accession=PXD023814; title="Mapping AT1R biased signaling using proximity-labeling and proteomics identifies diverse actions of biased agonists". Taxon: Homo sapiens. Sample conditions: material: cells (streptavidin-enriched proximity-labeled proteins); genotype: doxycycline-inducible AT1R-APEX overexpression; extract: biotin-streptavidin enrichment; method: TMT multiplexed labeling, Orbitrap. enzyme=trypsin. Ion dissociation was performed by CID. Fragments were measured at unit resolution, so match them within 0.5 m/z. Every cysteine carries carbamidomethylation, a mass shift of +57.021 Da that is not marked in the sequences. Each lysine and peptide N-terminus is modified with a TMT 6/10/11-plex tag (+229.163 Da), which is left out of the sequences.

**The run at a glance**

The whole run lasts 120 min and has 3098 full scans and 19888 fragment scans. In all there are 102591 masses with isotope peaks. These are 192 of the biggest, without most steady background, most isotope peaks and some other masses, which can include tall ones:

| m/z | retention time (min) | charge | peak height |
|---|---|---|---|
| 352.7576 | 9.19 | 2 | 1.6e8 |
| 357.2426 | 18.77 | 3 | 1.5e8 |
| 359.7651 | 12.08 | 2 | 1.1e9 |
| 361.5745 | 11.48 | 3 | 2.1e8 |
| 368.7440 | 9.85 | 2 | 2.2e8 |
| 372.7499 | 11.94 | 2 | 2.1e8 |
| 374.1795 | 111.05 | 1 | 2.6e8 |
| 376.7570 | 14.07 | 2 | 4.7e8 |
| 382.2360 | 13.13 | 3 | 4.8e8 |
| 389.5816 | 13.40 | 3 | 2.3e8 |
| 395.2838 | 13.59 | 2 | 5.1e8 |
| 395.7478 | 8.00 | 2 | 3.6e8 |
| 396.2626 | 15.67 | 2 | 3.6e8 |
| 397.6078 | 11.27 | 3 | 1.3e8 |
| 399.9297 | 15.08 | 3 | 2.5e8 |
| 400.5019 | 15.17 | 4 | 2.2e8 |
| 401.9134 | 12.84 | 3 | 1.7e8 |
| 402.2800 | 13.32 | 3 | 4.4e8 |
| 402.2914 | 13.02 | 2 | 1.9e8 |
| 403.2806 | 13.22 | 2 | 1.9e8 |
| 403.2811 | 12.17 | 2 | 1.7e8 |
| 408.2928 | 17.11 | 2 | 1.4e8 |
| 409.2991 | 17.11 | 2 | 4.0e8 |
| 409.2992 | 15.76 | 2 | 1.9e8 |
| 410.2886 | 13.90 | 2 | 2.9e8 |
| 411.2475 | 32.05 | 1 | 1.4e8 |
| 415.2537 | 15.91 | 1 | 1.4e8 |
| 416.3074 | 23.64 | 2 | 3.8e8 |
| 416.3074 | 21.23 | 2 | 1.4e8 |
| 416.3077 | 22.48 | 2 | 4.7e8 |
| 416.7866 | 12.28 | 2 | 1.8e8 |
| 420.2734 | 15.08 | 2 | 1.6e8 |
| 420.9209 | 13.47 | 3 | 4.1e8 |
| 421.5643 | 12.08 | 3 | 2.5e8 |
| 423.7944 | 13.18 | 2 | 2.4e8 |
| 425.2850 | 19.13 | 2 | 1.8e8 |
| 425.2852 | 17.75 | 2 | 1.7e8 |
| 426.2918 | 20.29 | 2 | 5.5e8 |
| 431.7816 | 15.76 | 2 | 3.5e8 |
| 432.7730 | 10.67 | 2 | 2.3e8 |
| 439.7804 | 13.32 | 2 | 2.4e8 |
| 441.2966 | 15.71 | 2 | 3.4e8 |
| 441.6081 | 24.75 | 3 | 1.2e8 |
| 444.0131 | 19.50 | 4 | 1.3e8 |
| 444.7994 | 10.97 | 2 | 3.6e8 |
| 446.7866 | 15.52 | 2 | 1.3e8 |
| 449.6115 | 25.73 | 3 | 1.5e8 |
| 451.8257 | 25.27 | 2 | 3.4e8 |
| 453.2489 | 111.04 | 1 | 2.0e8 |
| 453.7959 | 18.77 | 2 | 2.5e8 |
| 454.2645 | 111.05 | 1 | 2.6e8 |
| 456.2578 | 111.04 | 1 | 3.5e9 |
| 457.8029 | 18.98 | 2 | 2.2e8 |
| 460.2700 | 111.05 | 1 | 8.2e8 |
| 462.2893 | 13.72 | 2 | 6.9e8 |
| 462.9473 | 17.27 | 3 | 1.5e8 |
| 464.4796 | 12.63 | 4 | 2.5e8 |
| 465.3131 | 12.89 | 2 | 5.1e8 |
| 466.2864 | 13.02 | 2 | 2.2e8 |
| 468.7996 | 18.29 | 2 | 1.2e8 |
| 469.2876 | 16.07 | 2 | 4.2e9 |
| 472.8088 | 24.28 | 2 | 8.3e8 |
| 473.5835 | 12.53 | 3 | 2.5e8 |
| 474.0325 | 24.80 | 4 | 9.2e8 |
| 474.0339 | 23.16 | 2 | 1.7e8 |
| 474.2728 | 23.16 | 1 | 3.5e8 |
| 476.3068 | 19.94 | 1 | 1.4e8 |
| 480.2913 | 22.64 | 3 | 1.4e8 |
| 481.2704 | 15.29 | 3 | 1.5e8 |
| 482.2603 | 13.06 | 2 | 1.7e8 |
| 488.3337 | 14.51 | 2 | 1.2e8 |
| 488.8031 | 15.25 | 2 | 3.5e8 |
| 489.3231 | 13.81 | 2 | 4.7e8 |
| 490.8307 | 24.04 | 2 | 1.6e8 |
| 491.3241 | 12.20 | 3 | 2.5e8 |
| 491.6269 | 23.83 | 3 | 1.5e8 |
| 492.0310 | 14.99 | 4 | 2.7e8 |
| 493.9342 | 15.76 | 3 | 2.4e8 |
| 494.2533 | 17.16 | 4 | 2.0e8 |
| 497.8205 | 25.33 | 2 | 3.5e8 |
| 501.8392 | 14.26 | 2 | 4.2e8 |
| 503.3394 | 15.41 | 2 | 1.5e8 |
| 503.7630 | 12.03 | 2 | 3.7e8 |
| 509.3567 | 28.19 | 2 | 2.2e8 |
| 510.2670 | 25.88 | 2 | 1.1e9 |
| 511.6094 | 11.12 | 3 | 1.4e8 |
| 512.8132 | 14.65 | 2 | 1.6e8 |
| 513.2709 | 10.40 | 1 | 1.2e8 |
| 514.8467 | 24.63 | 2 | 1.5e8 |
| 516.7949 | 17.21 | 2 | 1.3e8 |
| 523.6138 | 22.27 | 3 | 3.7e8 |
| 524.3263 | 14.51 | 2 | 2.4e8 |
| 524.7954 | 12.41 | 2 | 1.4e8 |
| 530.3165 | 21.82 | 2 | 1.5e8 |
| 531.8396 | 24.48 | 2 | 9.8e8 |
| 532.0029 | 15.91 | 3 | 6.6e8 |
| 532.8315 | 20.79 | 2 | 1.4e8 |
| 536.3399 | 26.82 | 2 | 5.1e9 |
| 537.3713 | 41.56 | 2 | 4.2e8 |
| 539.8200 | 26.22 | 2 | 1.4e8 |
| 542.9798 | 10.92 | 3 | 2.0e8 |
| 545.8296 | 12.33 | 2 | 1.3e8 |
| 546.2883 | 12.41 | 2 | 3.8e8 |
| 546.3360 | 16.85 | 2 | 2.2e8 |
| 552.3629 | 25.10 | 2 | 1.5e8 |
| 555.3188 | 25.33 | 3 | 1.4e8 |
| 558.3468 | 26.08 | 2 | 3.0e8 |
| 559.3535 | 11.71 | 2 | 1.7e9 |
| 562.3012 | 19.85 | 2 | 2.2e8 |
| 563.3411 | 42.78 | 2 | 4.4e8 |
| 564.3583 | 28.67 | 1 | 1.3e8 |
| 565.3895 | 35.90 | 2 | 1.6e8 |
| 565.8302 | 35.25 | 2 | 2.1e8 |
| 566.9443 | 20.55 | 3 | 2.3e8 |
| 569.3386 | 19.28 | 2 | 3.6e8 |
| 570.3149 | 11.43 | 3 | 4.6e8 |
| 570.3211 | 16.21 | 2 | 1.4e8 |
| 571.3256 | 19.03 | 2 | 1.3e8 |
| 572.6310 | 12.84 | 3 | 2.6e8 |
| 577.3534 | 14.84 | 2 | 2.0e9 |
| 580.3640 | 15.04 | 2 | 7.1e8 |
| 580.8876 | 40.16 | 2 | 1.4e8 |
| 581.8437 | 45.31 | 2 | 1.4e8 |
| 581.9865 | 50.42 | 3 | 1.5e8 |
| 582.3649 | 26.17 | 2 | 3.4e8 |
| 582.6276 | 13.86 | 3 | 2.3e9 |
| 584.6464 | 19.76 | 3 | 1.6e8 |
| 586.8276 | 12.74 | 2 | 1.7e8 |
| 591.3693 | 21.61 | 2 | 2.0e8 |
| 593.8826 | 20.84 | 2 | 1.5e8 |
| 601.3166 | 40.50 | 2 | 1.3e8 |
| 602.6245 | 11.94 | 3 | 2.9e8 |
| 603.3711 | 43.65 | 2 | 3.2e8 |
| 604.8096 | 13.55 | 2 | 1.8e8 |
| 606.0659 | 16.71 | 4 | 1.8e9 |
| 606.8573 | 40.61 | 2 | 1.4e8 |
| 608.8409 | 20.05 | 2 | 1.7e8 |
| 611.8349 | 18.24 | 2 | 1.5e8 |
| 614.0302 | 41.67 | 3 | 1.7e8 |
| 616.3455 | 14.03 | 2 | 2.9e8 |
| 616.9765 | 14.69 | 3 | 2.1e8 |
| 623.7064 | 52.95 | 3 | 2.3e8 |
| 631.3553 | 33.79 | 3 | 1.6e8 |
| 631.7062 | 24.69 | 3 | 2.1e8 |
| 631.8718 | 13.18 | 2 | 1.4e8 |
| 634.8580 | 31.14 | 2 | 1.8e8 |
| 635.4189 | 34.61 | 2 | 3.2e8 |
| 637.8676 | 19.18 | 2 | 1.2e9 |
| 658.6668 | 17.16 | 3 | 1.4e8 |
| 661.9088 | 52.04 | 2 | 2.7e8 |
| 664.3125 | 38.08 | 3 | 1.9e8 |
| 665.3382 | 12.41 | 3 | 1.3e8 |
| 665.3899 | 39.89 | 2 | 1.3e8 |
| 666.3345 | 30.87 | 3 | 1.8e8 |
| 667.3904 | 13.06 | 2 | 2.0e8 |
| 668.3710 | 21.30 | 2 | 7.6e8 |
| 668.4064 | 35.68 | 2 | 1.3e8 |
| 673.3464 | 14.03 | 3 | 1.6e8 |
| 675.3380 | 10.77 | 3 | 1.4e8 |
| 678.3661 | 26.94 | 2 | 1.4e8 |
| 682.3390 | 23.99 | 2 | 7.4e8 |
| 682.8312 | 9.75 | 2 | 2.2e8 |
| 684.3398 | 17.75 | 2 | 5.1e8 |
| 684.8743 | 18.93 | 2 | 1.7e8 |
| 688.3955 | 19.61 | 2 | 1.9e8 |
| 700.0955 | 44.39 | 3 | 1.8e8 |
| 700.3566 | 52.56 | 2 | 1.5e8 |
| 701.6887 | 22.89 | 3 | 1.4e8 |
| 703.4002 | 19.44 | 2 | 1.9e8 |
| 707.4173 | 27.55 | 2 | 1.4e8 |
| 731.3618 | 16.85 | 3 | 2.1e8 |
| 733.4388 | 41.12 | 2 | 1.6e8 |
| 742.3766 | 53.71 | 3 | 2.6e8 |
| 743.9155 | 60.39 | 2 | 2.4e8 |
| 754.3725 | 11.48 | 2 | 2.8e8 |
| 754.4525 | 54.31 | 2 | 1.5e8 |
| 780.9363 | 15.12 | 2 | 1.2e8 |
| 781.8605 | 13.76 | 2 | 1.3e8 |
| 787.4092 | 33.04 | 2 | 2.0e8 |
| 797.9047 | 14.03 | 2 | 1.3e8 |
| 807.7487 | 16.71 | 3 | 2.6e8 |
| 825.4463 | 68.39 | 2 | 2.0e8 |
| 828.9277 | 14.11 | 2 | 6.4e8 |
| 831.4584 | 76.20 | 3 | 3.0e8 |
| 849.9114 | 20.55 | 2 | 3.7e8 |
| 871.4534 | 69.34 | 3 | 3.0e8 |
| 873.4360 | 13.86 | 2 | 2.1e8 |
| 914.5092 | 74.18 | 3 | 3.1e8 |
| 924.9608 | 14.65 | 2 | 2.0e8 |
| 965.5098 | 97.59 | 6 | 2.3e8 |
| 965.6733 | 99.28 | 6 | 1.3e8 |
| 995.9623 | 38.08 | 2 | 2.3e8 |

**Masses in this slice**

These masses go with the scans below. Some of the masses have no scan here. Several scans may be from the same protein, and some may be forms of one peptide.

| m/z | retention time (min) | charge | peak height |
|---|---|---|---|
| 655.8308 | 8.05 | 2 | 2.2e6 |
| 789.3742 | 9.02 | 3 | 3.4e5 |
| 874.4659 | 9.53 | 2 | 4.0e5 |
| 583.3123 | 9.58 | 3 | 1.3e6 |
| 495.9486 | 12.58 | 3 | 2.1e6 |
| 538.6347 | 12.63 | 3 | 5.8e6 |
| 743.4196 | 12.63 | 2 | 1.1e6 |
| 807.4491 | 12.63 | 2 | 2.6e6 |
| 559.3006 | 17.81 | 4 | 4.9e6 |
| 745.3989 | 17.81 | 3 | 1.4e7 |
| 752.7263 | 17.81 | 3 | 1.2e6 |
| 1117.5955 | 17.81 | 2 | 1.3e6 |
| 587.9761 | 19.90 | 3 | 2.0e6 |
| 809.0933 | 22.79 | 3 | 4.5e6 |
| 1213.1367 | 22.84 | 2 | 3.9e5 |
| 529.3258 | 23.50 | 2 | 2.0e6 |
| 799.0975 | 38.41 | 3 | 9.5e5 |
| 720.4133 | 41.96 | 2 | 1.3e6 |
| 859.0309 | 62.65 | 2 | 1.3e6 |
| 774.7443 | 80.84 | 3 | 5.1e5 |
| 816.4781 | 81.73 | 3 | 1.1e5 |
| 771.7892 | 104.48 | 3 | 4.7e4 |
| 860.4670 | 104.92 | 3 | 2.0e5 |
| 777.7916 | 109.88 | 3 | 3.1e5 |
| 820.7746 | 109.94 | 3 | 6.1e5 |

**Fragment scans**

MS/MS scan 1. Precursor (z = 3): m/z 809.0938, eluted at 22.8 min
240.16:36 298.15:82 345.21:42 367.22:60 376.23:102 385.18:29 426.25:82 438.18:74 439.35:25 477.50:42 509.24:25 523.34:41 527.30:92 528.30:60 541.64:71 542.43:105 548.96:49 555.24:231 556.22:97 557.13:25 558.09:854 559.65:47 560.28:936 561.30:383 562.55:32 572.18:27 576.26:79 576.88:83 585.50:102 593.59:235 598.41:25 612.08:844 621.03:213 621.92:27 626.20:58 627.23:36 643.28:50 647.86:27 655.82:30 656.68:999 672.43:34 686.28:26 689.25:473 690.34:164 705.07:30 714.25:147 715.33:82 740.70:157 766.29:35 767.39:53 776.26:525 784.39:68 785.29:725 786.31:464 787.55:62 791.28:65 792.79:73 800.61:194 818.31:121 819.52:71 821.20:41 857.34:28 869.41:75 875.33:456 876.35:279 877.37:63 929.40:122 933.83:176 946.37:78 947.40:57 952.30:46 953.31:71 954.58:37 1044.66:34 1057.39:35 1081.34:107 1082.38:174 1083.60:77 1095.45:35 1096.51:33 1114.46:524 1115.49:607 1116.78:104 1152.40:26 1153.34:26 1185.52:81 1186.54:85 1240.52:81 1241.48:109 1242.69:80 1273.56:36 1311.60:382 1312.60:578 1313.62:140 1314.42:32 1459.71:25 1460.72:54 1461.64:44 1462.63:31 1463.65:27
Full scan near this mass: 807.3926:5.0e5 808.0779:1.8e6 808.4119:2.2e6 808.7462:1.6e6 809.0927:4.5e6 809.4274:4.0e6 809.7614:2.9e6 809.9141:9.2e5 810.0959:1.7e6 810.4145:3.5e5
Peak assignments:
376.23 → y1
560.28 → y3
689.25 → y4
818.31 → y5
875.33 → y6
438.18 → y6++
946.37 → y7
1114.46 → y9
1185.52 → y10
572.18 → b4
643.28 → b5
714.25 → b6
785.29 → b7
953.31 → b9
1082.38 → b10
585.50 → b11++
1240.52 → b12
621.03 → b12++
1311.60 → b13
656.68 → b13++
740.70 → b15++
776.26 → b16++
933.83 → b19++
857.34 → y6-H2O
929.40 → y7-NH3
686.28 → a6
561.30 → y3 13C
690.34 → y4 13C
715.33 → b6 13C
786.31 → b7 13C
876.35 → y6 13C
947.40 → y7 13C
Proposed peptide: AAEAAAAPAESAAPAAGEEPSK
How sure: 99%
Protein: Brain acid soluble protein 1 (BASP1, P80723)

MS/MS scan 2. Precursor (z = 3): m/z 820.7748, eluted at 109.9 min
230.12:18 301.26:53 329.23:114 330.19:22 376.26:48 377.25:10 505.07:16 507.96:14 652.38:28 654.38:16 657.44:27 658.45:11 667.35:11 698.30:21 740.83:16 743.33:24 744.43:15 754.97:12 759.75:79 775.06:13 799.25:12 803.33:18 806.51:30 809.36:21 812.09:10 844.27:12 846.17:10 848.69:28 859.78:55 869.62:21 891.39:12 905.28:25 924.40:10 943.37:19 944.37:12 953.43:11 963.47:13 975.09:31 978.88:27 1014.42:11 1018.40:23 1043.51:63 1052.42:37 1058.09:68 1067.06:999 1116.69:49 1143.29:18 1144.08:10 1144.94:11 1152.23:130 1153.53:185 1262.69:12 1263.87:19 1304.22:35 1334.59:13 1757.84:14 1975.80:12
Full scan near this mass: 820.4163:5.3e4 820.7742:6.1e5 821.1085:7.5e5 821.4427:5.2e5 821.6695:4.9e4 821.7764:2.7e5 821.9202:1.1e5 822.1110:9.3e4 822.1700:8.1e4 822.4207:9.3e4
Peak assignments: -
Proposed peptide: not identified

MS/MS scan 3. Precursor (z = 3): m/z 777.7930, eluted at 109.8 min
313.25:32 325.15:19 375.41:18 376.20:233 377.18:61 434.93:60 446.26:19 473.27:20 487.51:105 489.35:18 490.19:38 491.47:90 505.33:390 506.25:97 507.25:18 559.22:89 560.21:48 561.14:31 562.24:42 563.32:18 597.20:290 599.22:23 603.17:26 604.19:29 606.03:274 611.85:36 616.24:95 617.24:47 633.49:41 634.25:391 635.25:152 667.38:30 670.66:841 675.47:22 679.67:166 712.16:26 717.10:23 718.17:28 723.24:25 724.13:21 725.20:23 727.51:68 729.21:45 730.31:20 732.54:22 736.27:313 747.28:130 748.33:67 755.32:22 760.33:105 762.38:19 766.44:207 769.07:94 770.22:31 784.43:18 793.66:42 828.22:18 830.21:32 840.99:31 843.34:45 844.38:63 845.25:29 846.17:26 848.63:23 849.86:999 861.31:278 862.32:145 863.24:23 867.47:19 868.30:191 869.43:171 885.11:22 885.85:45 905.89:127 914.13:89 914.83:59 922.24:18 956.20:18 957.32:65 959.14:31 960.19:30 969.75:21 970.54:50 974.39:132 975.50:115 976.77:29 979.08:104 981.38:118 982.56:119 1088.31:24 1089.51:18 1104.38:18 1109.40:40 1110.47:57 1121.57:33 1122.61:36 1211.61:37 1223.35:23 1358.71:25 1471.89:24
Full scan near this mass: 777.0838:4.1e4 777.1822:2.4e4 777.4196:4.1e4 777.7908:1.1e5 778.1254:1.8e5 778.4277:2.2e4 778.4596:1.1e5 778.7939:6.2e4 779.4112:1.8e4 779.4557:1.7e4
Peak assignments:
376.20 → y1
505.33 → y2
634.25 → y3
747.28 → y4
861.31 → y5
974.39 → y6
487.51 → y6++
1121.57 → y7
611.85 → y8++
732.54 → y10++
559.22 → b3
769.07 → b5
868.30 → b6
981.38 → b7
1109.40 → b8
606.03 → b9++
679.67 → b10++
736.27 → b11++
849.86 → b13++
914.13 → b14++
616.24 → y3-H2O
843.34 → y5-H2O
670.66 → b10-H2O++
597.20 → b9-H2O++ or b9-NH3++
377.18 → y1 13C
506.25 → y2 13C
635.25 → y3 13C
748.33 → y4 13C
770.22 → b5 13C
862.32 → y5 13C
Proposed peptide: SELPLVIQTFLNLEEK
How sure: 99%
Protein: Sodium-coupled neutral amino acid transporter 3 (SLC38A3, Q99624)

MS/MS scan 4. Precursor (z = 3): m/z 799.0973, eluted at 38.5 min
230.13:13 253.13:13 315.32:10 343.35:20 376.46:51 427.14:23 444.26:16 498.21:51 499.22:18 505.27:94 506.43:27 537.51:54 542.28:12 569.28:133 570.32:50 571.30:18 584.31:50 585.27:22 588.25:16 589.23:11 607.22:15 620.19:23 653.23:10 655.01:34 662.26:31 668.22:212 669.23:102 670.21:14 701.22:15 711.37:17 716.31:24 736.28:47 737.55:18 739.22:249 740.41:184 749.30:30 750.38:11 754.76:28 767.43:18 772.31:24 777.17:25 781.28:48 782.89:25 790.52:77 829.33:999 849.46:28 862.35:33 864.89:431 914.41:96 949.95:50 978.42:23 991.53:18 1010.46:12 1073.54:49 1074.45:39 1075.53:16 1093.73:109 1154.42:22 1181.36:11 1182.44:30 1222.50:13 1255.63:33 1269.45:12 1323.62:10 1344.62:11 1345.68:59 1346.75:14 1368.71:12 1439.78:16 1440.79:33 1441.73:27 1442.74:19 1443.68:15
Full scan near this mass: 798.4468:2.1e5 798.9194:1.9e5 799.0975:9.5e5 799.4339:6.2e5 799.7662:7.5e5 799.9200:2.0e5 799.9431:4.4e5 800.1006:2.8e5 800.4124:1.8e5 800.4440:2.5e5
Peak assignments: -
Proposed peptide: not identified

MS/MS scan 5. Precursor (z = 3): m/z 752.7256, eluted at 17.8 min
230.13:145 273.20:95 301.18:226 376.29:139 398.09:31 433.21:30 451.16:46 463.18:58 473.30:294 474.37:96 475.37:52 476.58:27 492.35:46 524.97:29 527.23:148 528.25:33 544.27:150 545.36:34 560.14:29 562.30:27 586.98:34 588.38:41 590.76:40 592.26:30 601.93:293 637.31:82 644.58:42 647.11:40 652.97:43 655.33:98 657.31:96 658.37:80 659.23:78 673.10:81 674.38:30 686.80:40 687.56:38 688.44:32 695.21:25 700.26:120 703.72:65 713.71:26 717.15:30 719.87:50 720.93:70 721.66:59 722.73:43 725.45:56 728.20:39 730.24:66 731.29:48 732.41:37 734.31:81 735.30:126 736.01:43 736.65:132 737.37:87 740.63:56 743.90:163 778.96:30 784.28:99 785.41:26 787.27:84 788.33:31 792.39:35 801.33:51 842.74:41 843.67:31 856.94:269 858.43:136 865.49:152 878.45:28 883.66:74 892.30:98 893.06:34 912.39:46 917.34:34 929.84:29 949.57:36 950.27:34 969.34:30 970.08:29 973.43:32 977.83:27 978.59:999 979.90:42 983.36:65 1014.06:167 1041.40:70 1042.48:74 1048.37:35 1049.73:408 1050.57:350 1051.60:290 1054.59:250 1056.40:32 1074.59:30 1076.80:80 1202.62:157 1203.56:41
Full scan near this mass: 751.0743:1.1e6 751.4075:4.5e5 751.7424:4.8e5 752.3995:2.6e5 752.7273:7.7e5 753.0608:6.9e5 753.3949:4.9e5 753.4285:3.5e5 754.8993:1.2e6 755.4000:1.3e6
Peak assignments: -
Proposed peptide: unidentified

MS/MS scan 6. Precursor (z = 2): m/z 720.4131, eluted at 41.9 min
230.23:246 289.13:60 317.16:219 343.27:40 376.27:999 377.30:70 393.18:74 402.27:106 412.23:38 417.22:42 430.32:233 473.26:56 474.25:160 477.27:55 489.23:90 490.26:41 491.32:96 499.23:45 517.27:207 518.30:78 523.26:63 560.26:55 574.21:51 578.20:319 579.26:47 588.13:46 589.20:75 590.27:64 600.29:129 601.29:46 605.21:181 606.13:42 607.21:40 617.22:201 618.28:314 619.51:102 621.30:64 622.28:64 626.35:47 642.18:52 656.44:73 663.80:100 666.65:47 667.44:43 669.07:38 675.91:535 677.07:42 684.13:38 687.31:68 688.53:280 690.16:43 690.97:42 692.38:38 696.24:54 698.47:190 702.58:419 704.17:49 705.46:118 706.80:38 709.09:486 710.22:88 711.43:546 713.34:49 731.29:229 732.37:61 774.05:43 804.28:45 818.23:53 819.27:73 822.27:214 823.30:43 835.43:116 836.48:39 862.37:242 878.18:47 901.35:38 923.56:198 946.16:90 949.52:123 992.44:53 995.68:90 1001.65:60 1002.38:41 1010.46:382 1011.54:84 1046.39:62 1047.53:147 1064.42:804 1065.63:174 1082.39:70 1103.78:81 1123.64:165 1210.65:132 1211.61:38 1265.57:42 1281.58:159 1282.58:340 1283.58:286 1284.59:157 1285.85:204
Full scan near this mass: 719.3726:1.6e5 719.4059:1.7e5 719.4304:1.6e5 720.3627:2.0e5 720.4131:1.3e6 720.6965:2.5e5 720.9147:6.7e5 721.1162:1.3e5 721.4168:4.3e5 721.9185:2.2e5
Peak assignments:
376.27 → y1
491.32 → y2
578.20 → y3
709.09 → y4
822.27 → y5
923.56 → y6
1010.46 → y7
1123.64 → y8
317.16 → b1
430.32 → b2
517.27 → b3
618.28 → b4
731.29 → b5
862.37 → b6
949.52 → b7
1064.42 → b8
473.26 → y2-H2O
474.25 → y2-NH3
560.26 → y3-H2O
804.28 → y5-H2O
992.44 → y7-H2O
412.23 → b2-H2O
499.23 → b3-H2O
600.29 → b4-H2O
713.34 → b5-H2O
1046.39 → b8-H2O
289.13 → a1
402.27 → a2
489.23 → a3
711.43 → parent-H2O++
377.30 → y1 13C
518.30 → b3 13C
579.26 → y3 13C
601.29 → b4-H2O 13C
710.22 → y4 13C
732.37 → b5 13C
823.30 → y5 13C
1011.54 → y7 13C
Proposed peptide: SISTLMSDK
How sure: 99%
Protein: Anion exchange protein 2 (SLC4A2, P04920)

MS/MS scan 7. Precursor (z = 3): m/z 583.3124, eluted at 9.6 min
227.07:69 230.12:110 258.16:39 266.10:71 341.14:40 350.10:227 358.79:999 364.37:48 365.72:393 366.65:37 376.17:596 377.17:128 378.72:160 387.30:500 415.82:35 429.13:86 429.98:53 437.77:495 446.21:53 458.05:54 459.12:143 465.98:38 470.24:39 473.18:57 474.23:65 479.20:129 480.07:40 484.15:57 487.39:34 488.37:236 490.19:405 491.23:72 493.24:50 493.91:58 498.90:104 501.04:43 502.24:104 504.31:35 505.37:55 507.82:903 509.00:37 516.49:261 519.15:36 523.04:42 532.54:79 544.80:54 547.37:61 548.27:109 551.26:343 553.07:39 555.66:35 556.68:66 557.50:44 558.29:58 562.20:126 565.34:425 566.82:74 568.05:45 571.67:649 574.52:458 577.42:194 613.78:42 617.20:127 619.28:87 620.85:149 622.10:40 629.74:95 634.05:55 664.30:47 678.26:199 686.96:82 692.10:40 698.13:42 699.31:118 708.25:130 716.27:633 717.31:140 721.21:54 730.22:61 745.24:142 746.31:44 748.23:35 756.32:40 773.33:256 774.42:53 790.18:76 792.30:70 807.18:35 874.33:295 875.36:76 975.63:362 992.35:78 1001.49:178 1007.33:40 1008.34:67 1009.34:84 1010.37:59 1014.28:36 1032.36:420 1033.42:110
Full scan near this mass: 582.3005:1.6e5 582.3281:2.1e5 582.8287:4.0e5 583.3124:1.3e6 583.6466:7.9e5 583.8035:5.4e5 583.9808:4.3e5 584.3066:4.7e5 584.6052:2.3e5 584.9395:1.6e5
Peak assignments:
376.17 → y1
490.19 → y2
619.28 → y3
716.27 → y4
358.79 → y4++
773.33 → y5
387.30 → y5++
502.24 → y7++
617.20 → b4
745.24 → b5
488.37 → b7++
1032.36 → b8
565.34 → b9++
629.74 → b10++
686.96 → b11++
473.18 → y2-NH3
699.31 → y4-NH3
756.32 → y5-NH3
479.20 → b7-H2O++
507.82 → b8-H2O++
620.85 → b10-H2O++
437.77 → y6++ or b6++
874.33 → y6 or b6
577.42 → parent-H2O+++
377.17 → y1 13C
491.23 → y2 13C
746.31 → b5 13C
774.42 → y5 13C
1033.42 → b8 13C
Proposed peptide: NTATQETGPENK
How sure: 99%
Protein: FERM and PDZ domain-containing protein 4 (FRMPD4, Q14CM0)

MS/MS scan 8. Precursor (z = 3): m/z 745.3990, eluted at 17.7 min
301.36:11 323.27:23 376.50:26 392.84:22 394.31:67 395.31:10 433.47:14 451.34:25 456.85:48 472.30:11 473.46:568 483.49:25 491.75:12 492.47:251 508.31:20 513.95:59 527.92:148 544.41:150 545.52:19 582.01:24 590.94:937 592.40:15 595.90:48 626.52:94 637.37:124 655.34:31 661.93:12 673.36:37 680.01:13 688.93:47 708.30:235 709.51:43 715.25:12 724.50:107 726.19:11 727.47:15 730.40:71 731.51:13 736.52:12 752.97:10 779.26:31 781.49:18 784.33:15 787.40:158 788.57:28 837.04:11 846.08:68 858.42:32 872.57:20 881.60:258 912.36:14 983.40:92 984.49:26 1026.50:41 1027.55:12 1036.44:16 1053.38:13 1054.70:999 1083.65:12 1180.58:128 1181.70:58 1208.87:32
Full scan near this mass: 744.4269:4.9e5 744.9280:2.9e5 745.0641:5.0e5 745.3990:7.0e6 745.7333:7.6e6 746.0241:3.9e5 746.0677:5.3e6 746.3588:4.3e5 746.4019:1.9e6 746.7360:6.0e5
Peak assignments:
473.46 → y2
544.41 → y3
673.36 → y4
730.40 → y5
787.40 → y6
394.31 → y6++
858.42 → y7
1026.50 → y9
513.95 → y9++
1180.58 → y11
590.94 → y11++
626.52 → y12++
983.40 → b7
492.47 → b7++
527.92 → b8++
688.93 → b12++
724.50 → b13++
881.60 → b17++
637.37 → b4-H2O
595.90 → b10-H2O++
545.52 → y3 13C
731.51 → y5 13C
788.57 → y6 13C
984.49 → b7 13C
1027.55 → y9 13C
1181.70 → y11 13C
Proposed peptide: APEQEQAAPGPAAGGEAPK
How sure: 99%
Protein: Brain acid soluble protein 1 (BASP1, P80723)

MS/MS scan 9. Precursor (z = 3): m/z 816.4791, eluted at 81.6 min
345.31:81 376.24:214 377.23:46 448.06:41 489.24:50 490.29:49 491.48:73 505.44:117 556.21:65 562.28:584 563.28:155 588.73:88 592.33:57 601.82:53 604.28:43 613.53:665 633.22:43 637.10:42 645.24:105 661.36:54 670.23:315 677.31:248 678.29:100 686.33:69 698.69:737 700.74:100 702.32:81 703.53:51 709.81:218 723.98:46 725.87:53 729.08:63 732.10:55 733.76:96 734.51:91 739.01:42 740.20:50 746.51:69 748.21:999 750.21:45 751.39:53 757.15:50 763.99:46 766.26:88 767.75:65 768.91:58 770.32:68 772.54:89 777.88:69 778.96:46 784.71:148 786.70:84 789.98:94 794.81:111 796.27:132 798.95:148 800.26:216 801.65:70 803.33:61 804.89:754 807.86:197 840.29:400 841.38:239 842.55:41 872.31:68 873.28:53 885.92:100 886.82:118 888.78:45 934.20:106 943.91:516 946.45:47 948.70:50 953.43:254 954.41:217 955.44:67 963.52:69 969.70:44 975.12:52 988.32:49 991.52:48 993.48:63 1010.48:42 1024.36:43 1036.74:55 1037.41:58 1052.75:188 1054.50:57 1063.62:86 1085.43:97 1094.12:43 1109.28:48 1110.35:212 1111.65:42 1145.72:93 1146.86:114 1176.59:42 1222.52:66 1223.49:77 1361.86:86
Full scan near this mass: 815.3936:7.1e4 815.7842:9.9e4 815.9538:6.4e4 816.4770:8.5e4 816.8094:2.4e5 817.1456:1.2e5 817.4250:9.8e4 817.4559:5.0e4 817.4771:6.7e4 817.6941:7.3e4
Peak assignments:
376.24 → y1
562.28 → y2
677.31 → y3
840.29 → y4
953.43 → y5
702.32 → b2
505.44 → b5++
613.53 → b7++
670.23 → b8++
698.69 → b9++
748.21 → b10++
804.89 → b11++
885.92 → b12++
943.91 → b13++
377.23 → y1 13C
563.28 → y2 13C
678.29 → y3 13C
841.38 → y4 13C
Proposed peptide: DKPPLTDLGVLYDWK
How sure: 99%
Protein: C-myc promoter-binding protein (DENND4A, Q7Z401)

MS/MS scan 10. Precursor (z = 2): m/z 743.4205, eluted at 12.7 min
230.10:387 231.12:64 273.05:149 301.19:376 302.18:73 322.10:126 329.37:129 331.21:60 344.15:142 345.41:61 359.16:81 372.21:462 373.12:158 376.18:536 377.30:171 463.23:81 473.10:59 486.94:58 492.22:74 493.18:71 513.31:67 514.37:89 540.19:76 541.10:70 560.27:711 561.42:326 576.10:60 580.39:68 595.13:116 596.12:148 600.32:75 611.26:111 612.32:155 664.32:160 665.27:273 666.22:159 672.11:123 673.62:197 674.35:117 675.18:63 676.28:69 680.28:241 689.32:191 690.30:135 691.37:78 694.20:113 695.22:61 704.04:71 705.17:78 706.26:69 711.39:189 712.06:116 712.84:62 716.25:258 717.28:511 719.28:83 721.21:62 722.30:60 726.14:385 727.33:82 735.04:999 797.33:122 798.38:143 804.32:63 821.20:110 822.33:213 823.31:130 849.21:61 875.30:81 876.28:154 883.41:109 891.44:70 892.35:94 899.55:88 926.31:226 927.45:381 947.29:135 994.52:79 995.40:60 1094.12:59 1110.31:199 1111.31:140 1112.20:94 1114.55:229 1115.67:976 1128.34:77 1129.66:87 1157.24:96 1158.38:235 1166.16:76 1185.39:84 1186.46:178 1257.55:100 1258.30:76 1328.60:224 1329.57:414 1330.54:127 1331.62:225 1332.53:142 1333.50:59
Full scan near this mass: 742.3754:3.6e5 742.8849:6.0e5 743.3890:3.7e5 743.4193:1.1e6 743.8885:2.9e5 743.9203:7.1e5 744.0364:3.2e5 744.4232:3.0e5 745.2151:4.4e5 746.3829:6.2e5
Compared with scan 1, this peptide measures about 939.43 Da lighter. The peaks in common include scan 1's y1, y3, y4, y6 and y9. Shifted by that mass: that scan's b12 to 301.19 (b1 here), b13 to 372.21 (b2 here).
Peak assignments:
376.18 → y1
463.23 → y2
560.27 → y3
689.32 → y4
875.30 → y6
1114.55 → y9
301.19 → b1
372.21 → b2
540.19 → b4
611.26 → b5
797.33 → b7
926.31 → b8
359.16 → y1-NH3
273.05 → a1
344.15 → a2
373.12 → b2 13C
377.30 → y1 13C
561.42 → y3 13C
Proposed peptide: AAPAAGEEPSK
How sure: 99%
Protein: Brain acid soluble protein 1 (BASP1, P80723)

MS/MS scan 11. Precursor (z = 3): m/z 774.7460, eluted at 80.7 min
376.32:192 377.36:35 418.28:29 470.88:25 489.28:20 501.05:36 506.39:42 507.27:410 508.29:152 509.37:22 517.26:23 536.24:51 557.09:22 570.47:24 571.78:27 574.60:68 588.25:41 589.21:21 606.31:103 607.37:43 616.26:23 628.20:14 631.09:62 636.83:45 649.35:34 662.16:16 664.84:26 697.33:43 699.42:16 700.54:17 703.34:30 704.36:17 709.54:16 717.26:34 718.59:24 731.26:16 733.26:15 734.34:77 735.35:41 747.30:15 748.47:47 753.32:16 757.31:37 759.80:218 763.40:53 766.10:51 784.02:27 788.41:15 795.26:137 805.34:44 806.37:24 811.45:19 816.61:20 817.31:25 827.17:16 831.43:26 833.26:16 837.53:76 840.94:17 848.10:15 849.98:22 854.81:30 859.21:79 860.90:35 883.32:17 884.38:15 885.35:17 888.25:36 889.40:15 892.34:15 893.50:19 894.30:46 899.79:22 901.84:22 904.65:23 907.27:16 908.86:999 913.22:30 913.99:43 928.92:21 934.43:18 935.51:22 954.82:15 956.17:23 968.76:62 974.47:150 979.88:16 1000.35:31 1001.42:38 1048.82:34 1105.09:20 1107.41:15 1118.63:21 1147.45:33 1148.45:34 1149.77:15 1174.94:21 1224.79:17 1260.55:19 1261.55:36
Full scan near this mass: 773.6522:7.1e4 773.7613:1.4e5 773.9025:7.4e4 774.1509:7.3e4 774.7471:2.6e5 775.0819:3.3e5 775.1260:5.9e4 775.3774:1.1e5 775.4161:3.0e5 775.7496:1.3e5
Peak assignments:
376.32 → y1
507.27 → y2
606.31 → y3
734.34 → y4
805.34 → y5
697.33 → y10++
616.26 → b4
703.34 → b5
1000.35 → b8
1147.45 → b9
759.80 → b12++
795.26 → b13++
908.86 → b15++
974.47 → b16++
377.36 → y1 13C
508.29 → y2 13C
607.37 → y3 13C
704.36 → b5 13C
735.35 → y4 13C
806.37 → y5 13C
Proposed peptide: PGTMSPEAFLQEAQVMK
How sure: 99%
Protein: Proto-oncogene tyrosine-protein kinase Src (SRC, P12931)

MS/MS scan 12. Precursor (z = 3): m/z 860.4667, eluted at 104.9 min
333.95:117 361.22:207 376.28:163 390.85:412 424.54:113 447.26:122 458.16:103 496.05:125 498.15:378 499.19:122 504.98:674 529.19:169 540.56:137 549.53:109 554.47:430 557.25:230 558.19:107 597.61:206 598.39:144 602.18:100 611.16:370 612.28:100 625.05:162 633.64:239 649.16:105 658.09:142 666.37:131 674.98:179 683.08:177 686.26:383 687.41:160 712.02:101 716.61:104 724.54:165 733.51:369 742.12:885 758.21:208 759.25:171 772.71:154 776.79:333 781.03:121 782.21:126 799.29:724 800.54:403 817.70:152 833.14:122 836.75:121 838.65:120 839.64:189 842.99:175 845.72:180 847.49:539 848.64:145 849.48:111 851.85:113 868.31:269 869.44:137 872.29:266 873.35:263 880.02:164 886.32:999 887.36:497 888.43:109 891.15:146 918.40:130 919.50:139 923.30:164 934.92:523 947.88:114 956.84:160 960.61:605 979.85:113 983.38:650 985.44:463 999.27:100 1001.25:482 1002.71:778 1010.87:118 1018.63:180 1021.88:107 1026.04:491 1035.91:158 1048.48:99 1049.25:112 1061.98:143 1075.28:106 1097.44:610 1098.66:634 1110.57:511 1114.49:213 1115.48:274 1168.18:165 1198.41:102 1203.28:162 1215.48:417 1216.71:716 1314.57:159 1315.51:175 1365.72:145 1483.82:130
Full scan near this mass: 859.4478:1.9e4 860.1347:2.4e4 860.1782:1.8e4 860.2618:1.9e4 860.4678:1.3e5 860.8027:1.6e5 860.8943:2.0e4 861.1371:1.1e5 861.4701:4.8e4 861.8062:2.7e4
Peak assignments:
498.15 → y3
611.16 → y4
758.21 → y5
872.29 → y6
1001.25 → y7
1114.49 → y8
1215.48 → y9
1314.57 → y10
742.12 → y12++
847.49 → y14++
947.88 → y16++
458.16 → b2
557.25 → b3
686.26 → b4
799.29 → b5
886.32 → b6
983.38 → b7
1097.44 → b8
633.64 → b10++
733.51 → b12++
985.44 → b16++
1110.57 → b18++
1203.28 → b19++
1198.41 → y9-NH3
868.31 → b6-H2O
529.19 → a3
499.19 → y3 13C
558.19 → b3 13C
612.28 → y4 13C
687.41 → b4 13C
869.44 → b6-H2O 13C
887.36 → b6 13C
Proposed peptide: DLVEISPNPAVTLENFLHWR
How sure: 99%
Protein: Disintegrin and metalloproteinase domain-containing protein 15 (ADAM15, Q13444)

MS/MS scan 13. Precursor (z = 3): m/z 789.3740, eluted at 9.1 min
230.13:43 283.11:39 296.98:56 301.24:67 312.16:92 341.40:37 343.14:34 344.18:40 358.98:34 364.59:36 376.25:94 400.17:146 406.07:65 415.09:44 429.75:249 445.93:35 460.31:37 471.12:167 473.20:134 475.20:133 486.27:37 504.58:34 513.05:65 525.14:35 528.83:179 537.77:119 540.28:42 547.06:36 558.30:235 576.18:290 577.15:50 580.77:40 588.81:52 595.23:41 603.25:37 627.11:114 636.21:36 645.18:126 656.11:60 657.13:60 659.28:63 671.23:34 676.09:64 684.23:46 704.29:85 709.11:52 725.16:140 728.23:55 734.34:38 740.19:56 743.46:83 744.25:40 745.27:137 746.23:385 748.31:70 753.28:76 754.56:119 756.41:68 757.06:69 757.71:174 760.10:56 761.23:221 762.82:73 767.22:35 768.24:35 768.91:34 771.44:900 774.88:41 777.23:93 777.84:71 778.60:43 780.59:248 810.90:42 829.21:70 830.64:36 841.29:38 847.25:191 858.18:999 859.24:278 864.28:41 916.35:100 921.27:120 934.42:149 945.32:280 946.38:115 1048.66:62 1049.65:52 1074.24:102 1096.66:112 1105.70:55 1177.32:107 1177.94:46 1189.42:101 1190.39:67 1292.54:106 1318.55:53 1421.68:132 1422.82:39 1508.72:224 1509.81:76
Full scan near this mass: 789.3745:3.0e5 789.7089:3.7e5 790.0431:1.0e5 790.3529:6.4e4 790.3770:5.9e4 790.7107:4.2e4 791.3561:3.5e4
Peak assignments:
312.16 → y2
475.20 → y3
576.18 → y4
704.29 → y5
761.23 → y6
858.18 → y7
429.75 → y7++
945.32 → y8
473.20 → y8++
1074.24 → y9
537.77 → y9++
1189.42 → y10
595.23 → y10++
1318.55 → y11
810.90 → y14++
301.24 → b1
400.17 → b2
471.12 → b3
558.30 → b4
645.18 → b5
746.23 → b6
847.25 → b7
934.42 → b8
1177.32 → b10
1292.54 → b11
1421.68 → b12
1508.72 → b13
754.56 → b13++
1096.66 → b19++
841.29 → y7-NH3
540.28 → b4-H2O
916.35 → b8-H2O
577.15 → y4 13C
859.24 → y7 13C
1190.39 → y10 13C
1422.82 → b12 13C
1509.81 → b13 13C
Proposed peptide: AVASSTTSNEDESPGQTYHR
How sure: 99%
Protein: Transcriptional activator GLI3 (GLI3, P10071)

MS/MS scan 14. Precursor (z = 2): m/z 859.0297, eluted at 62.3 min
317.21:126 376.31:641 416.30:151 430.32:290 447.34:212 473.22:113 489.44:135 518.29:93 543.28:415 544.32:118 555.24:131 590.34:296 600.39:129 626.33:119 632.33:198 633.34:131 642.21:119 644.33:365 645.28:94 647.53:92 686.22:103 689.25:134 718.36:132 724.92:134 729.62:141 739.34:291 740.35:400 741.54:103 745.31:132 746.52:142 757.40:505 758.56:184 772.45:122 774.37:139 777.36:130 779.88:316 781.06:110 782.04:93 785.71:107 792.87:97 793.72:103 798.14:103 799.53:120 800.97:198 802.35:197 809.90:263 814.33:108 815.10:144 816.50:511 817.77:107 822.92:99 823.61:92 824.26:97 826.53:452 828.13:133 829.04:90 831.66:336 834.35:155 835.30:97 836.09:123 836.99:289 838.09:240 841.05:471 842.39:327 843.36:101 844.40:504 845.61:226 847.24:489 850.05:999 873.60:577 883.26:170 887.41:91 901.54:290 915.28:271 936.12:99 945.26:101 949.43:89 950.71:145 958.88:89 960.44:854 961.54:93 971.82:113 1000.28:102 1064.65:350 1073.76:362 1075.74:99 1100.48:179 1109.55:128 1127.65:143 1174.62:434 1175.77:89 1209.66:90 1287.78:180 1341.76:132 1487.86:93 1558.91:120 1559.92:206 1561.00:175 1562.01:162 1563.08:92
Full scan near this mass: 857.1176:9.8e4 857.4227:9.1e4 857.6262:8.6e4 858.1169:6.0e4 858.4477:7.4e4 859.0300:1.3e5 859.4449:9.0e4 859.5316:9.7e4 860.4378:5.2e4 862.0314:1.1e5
Peak assignments:
376.31 → y1
489.44 → y2
590.34 → y3
816.50 → y5
873.60 → y6
960.44 → y7
1073.76 → y8
1174.62 → y9
1287.78 → y10
317.21 → b1
430.32 → b2
543.28 → b3
644.33 → b4
757.40 → b5
844.40 → b6
901.54 → b7
1127.65 → b9
1341.76 → b11
626.33 → b4-H2O
739.34 → b5-H2O
826.53 → b6-H2O
1109.55 → b9-H2O
850.05 → parent-H2O++
544.32 → b3 13C
645.28 → b4 13C
758.56 → b5 13C
961.54 → y7 13C
1175.77 → y9 13C
Proposed peptide: SLLTLSGPETLK
How sure: 99%
Protein: FERM and PDZ domain-containing protein 4 (FRMPD4, Q14CM0)

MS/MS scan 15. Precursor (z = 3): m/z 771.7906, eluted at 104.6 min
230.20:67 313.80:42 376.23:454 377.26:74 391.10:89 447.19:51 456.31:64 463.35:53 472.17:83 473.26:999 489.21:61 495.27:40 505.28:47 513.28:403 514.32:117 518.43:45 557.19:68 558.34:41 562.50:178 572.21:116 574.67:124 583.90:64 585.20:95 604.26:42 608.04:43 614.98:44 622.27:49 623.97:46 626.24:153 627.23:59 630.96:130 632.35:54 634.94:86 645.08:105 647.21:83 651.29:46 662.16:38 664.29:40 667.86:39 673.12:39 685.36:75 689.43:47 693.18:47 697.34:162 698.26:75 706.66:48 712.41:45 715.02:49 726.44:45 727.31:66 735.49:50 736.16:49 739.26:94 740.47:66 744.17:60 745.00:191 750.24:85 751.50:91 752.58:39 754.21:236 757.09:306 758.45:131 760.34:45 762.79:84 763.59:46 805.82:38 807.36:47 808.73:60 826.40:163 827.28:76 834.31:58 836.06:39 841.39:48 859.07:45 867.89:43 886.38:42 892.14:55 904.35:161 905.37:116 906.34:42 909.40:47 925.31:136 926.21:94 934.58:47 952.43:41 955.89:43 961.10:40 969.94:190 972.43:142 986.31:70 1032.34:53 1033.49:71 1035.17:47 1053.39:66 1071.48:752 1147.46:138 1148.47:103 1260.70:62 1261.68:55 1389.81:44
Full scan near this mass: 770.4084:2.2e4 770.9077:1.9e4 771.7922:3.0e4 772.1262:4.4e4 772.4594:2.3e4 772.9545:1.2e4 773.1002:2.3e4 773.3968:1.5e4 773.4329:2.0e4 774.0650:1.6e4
Peak assignments:
376.23 → y1
513.28 → y2
626.24 → y3
697.34 → y4
826.40 → y5
925.31 → y6
1053.39 → y7
583.90 → y8++
456.31 → b2
557.19 → b3
757.09 → b5
904.35 → b6
1032.34 → b7
1147.46 → b8
1260.70 → b9
630.96 → b9++
969.94 → b15++
739.26 → b5-H2O
886.38 → b6-H2O
574.67 → b8++ or y8-H2O++
377.26 → y1 13C
514.32 → y2 13C
627.23 → y3 13C
698.26 → y4 13C
827.28 → y5 13C
905.37 → b6 13C
926.21 → y6 13C
1148.47 → b8 13C
1261.68 → b9 13C
Proposed peptide: LLTSLFQDLQVEALHK
How sure: 99%
Protein: E3 ubiquitin-protein ligase UBR4 (UBR4, Q5T4S7)

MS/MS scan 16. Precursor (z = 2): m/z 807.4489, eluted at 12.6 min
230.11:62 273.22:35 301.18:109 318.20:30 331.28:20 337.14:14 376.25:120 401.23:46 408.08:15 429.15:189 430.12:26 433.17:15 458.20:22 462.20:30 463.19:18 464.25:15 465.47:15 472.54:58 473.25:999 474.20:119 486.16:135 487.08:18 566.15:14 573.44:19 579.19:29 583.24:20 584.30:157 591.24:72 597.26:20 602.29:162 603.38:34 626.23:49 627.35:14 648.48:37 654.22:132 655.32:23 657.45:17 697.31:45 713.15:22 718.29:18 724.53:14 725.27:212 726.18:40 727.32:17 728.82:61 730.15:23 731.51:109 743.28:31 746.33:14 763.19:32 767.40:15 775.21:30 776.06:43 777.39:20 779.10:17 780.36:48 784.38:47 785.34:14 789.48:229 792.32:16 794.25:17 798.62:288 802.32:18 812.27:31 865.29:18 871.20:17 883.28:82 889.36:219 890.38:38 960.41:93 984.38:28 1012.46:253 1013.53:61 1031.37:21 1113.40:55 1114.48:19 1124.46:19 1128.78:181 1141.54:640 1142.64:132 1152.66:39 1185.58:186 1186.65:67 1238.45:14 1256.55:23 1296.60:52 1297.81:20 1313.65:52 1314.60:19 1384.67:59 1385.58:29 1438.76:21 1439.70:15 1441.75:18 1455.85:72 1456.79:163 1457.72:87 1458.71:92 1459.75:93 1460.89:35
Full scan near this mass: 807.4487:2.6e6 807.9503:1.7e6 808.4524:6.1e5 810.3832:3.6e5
Peak assignments:
376.25 → y1
473.25 → y2
602.29 → y3
731.51 → y4
889.36 → y6
960.41 → y7
1031.37 → y8
1185.58 → y10
1313.65 → y11
301.18 → b1
429.15 → b2
486.16 → b3
654.22 → b5
725.27 → b6
812.27 → b7
883.28 → b8
1012.46 → b9
1141.54 → b10
1296.60 → y11-NH3
273.22 → a1
401.23 → a2
458.20 → a3
626.23 → a5
697.31 → a6
584.30 → y3-H2O or y10-H2O++
798.62 → parent-H2O++
430.12 → b2 13C
474.20 → y2 13C
487.08 → b3 13C
603.38 → y3 13C
655.32 → b5 13C
726.18 → b6 13C
890.38 → y6 13C
1142.64 → b10 13C
1186.65 → y10 13C
1314.60 → y11 13C
Proposed peptide: AQGPAASAEEPK
How sure: 99%
Protein: Brain acid soluble protein 1 (BASP1, P80723)

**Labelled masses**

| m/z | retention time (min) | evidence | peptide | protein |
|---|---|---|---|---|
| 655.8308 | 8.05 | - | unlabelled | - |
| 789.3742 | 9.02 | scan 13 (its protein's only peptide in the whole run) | AVASSTTSNEDESPGQTYHR | GLI3 (rests on one peptide) |
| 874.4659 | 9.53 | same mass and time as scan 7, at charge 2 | NTATQETGPENK | FRMPD4 |
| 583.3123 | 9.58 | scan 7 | NTATQETGPENK | FRMPD4 |
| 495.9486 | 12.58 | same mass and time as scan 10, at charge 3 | AAPAAGEEPSK | BASP1 |
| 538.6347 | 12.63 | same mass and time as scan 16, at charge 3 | AQGPAASAEEPK | BASP1 |
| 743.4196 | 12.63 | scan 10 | AAPAAGEEPSK | BASP1 |
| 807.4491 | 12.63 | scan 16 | AQGPAASAEEPK | BASP1 |
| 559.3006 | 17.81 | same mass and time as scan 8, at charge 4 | APEQEQAAPGPAAGGEAPK | BASP1 |
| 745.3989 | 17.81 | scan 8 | APEQEQAAPGPAAGGEAPK | BASP1 |
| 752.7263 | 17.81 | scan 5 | unlabelled | - |
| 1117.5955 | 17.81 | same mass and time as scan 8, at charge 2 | APEQEQAAPGPAAGGEAPK | BASP1 |
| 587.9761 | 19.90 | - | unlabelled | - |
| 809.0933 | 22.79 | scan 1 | AAEAAAAPAESAAPAAGEEPSK | BASP1 |
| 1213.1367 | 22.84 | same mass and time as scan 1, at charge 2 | AAEAAAAPAESAAPAAGEEPSK | BASP1 |
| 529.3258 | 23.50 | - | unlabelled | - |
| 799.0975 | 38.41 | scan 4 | unlabelled | - |
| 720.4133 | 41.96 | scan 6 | SISTLMSDK | SLC4A2 |
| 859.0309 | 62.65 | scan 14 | SLLTLSGPETLK | FRMPD4 |
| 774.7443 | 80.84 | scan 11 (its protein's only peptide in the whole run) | PGTMSPEAFLQEAQVMK | SRC (rests on one peptide) |
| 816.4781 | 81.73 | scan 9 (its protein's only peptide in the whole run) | DKPPLTDLGVLYDWK | DENND4A (rests on one peptide) |
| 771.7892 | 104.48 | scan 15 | LLTSLFQDLQVEALHK | UBR4 |
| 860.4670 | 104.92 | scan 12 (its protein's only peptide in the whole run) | DLVEISPNPAVTLENFLHWR | ADAM15 (rests on one peptide) |
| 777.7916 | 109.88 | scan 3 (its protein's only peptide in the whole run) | SELPLVIQTFLNLEEK | SLC38A3 (rests on one peptide) |
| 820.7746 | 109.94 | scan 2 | unlabelled | - |

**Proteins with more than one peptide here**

- Scans 1, 8, 10 and 16: 4 peptides of Brain acid soluble protein 1 (BASP1, P80723). These scans cover residues 103-143 and 199-210 of its 227 residues.
- Scans 7 and 14: 2 peptides of FERM and PDZ domain-containing protein 4 (FRMPD4, Q14CM0). These scans cover residues 530-541 and 629-640 of its 1322 residues.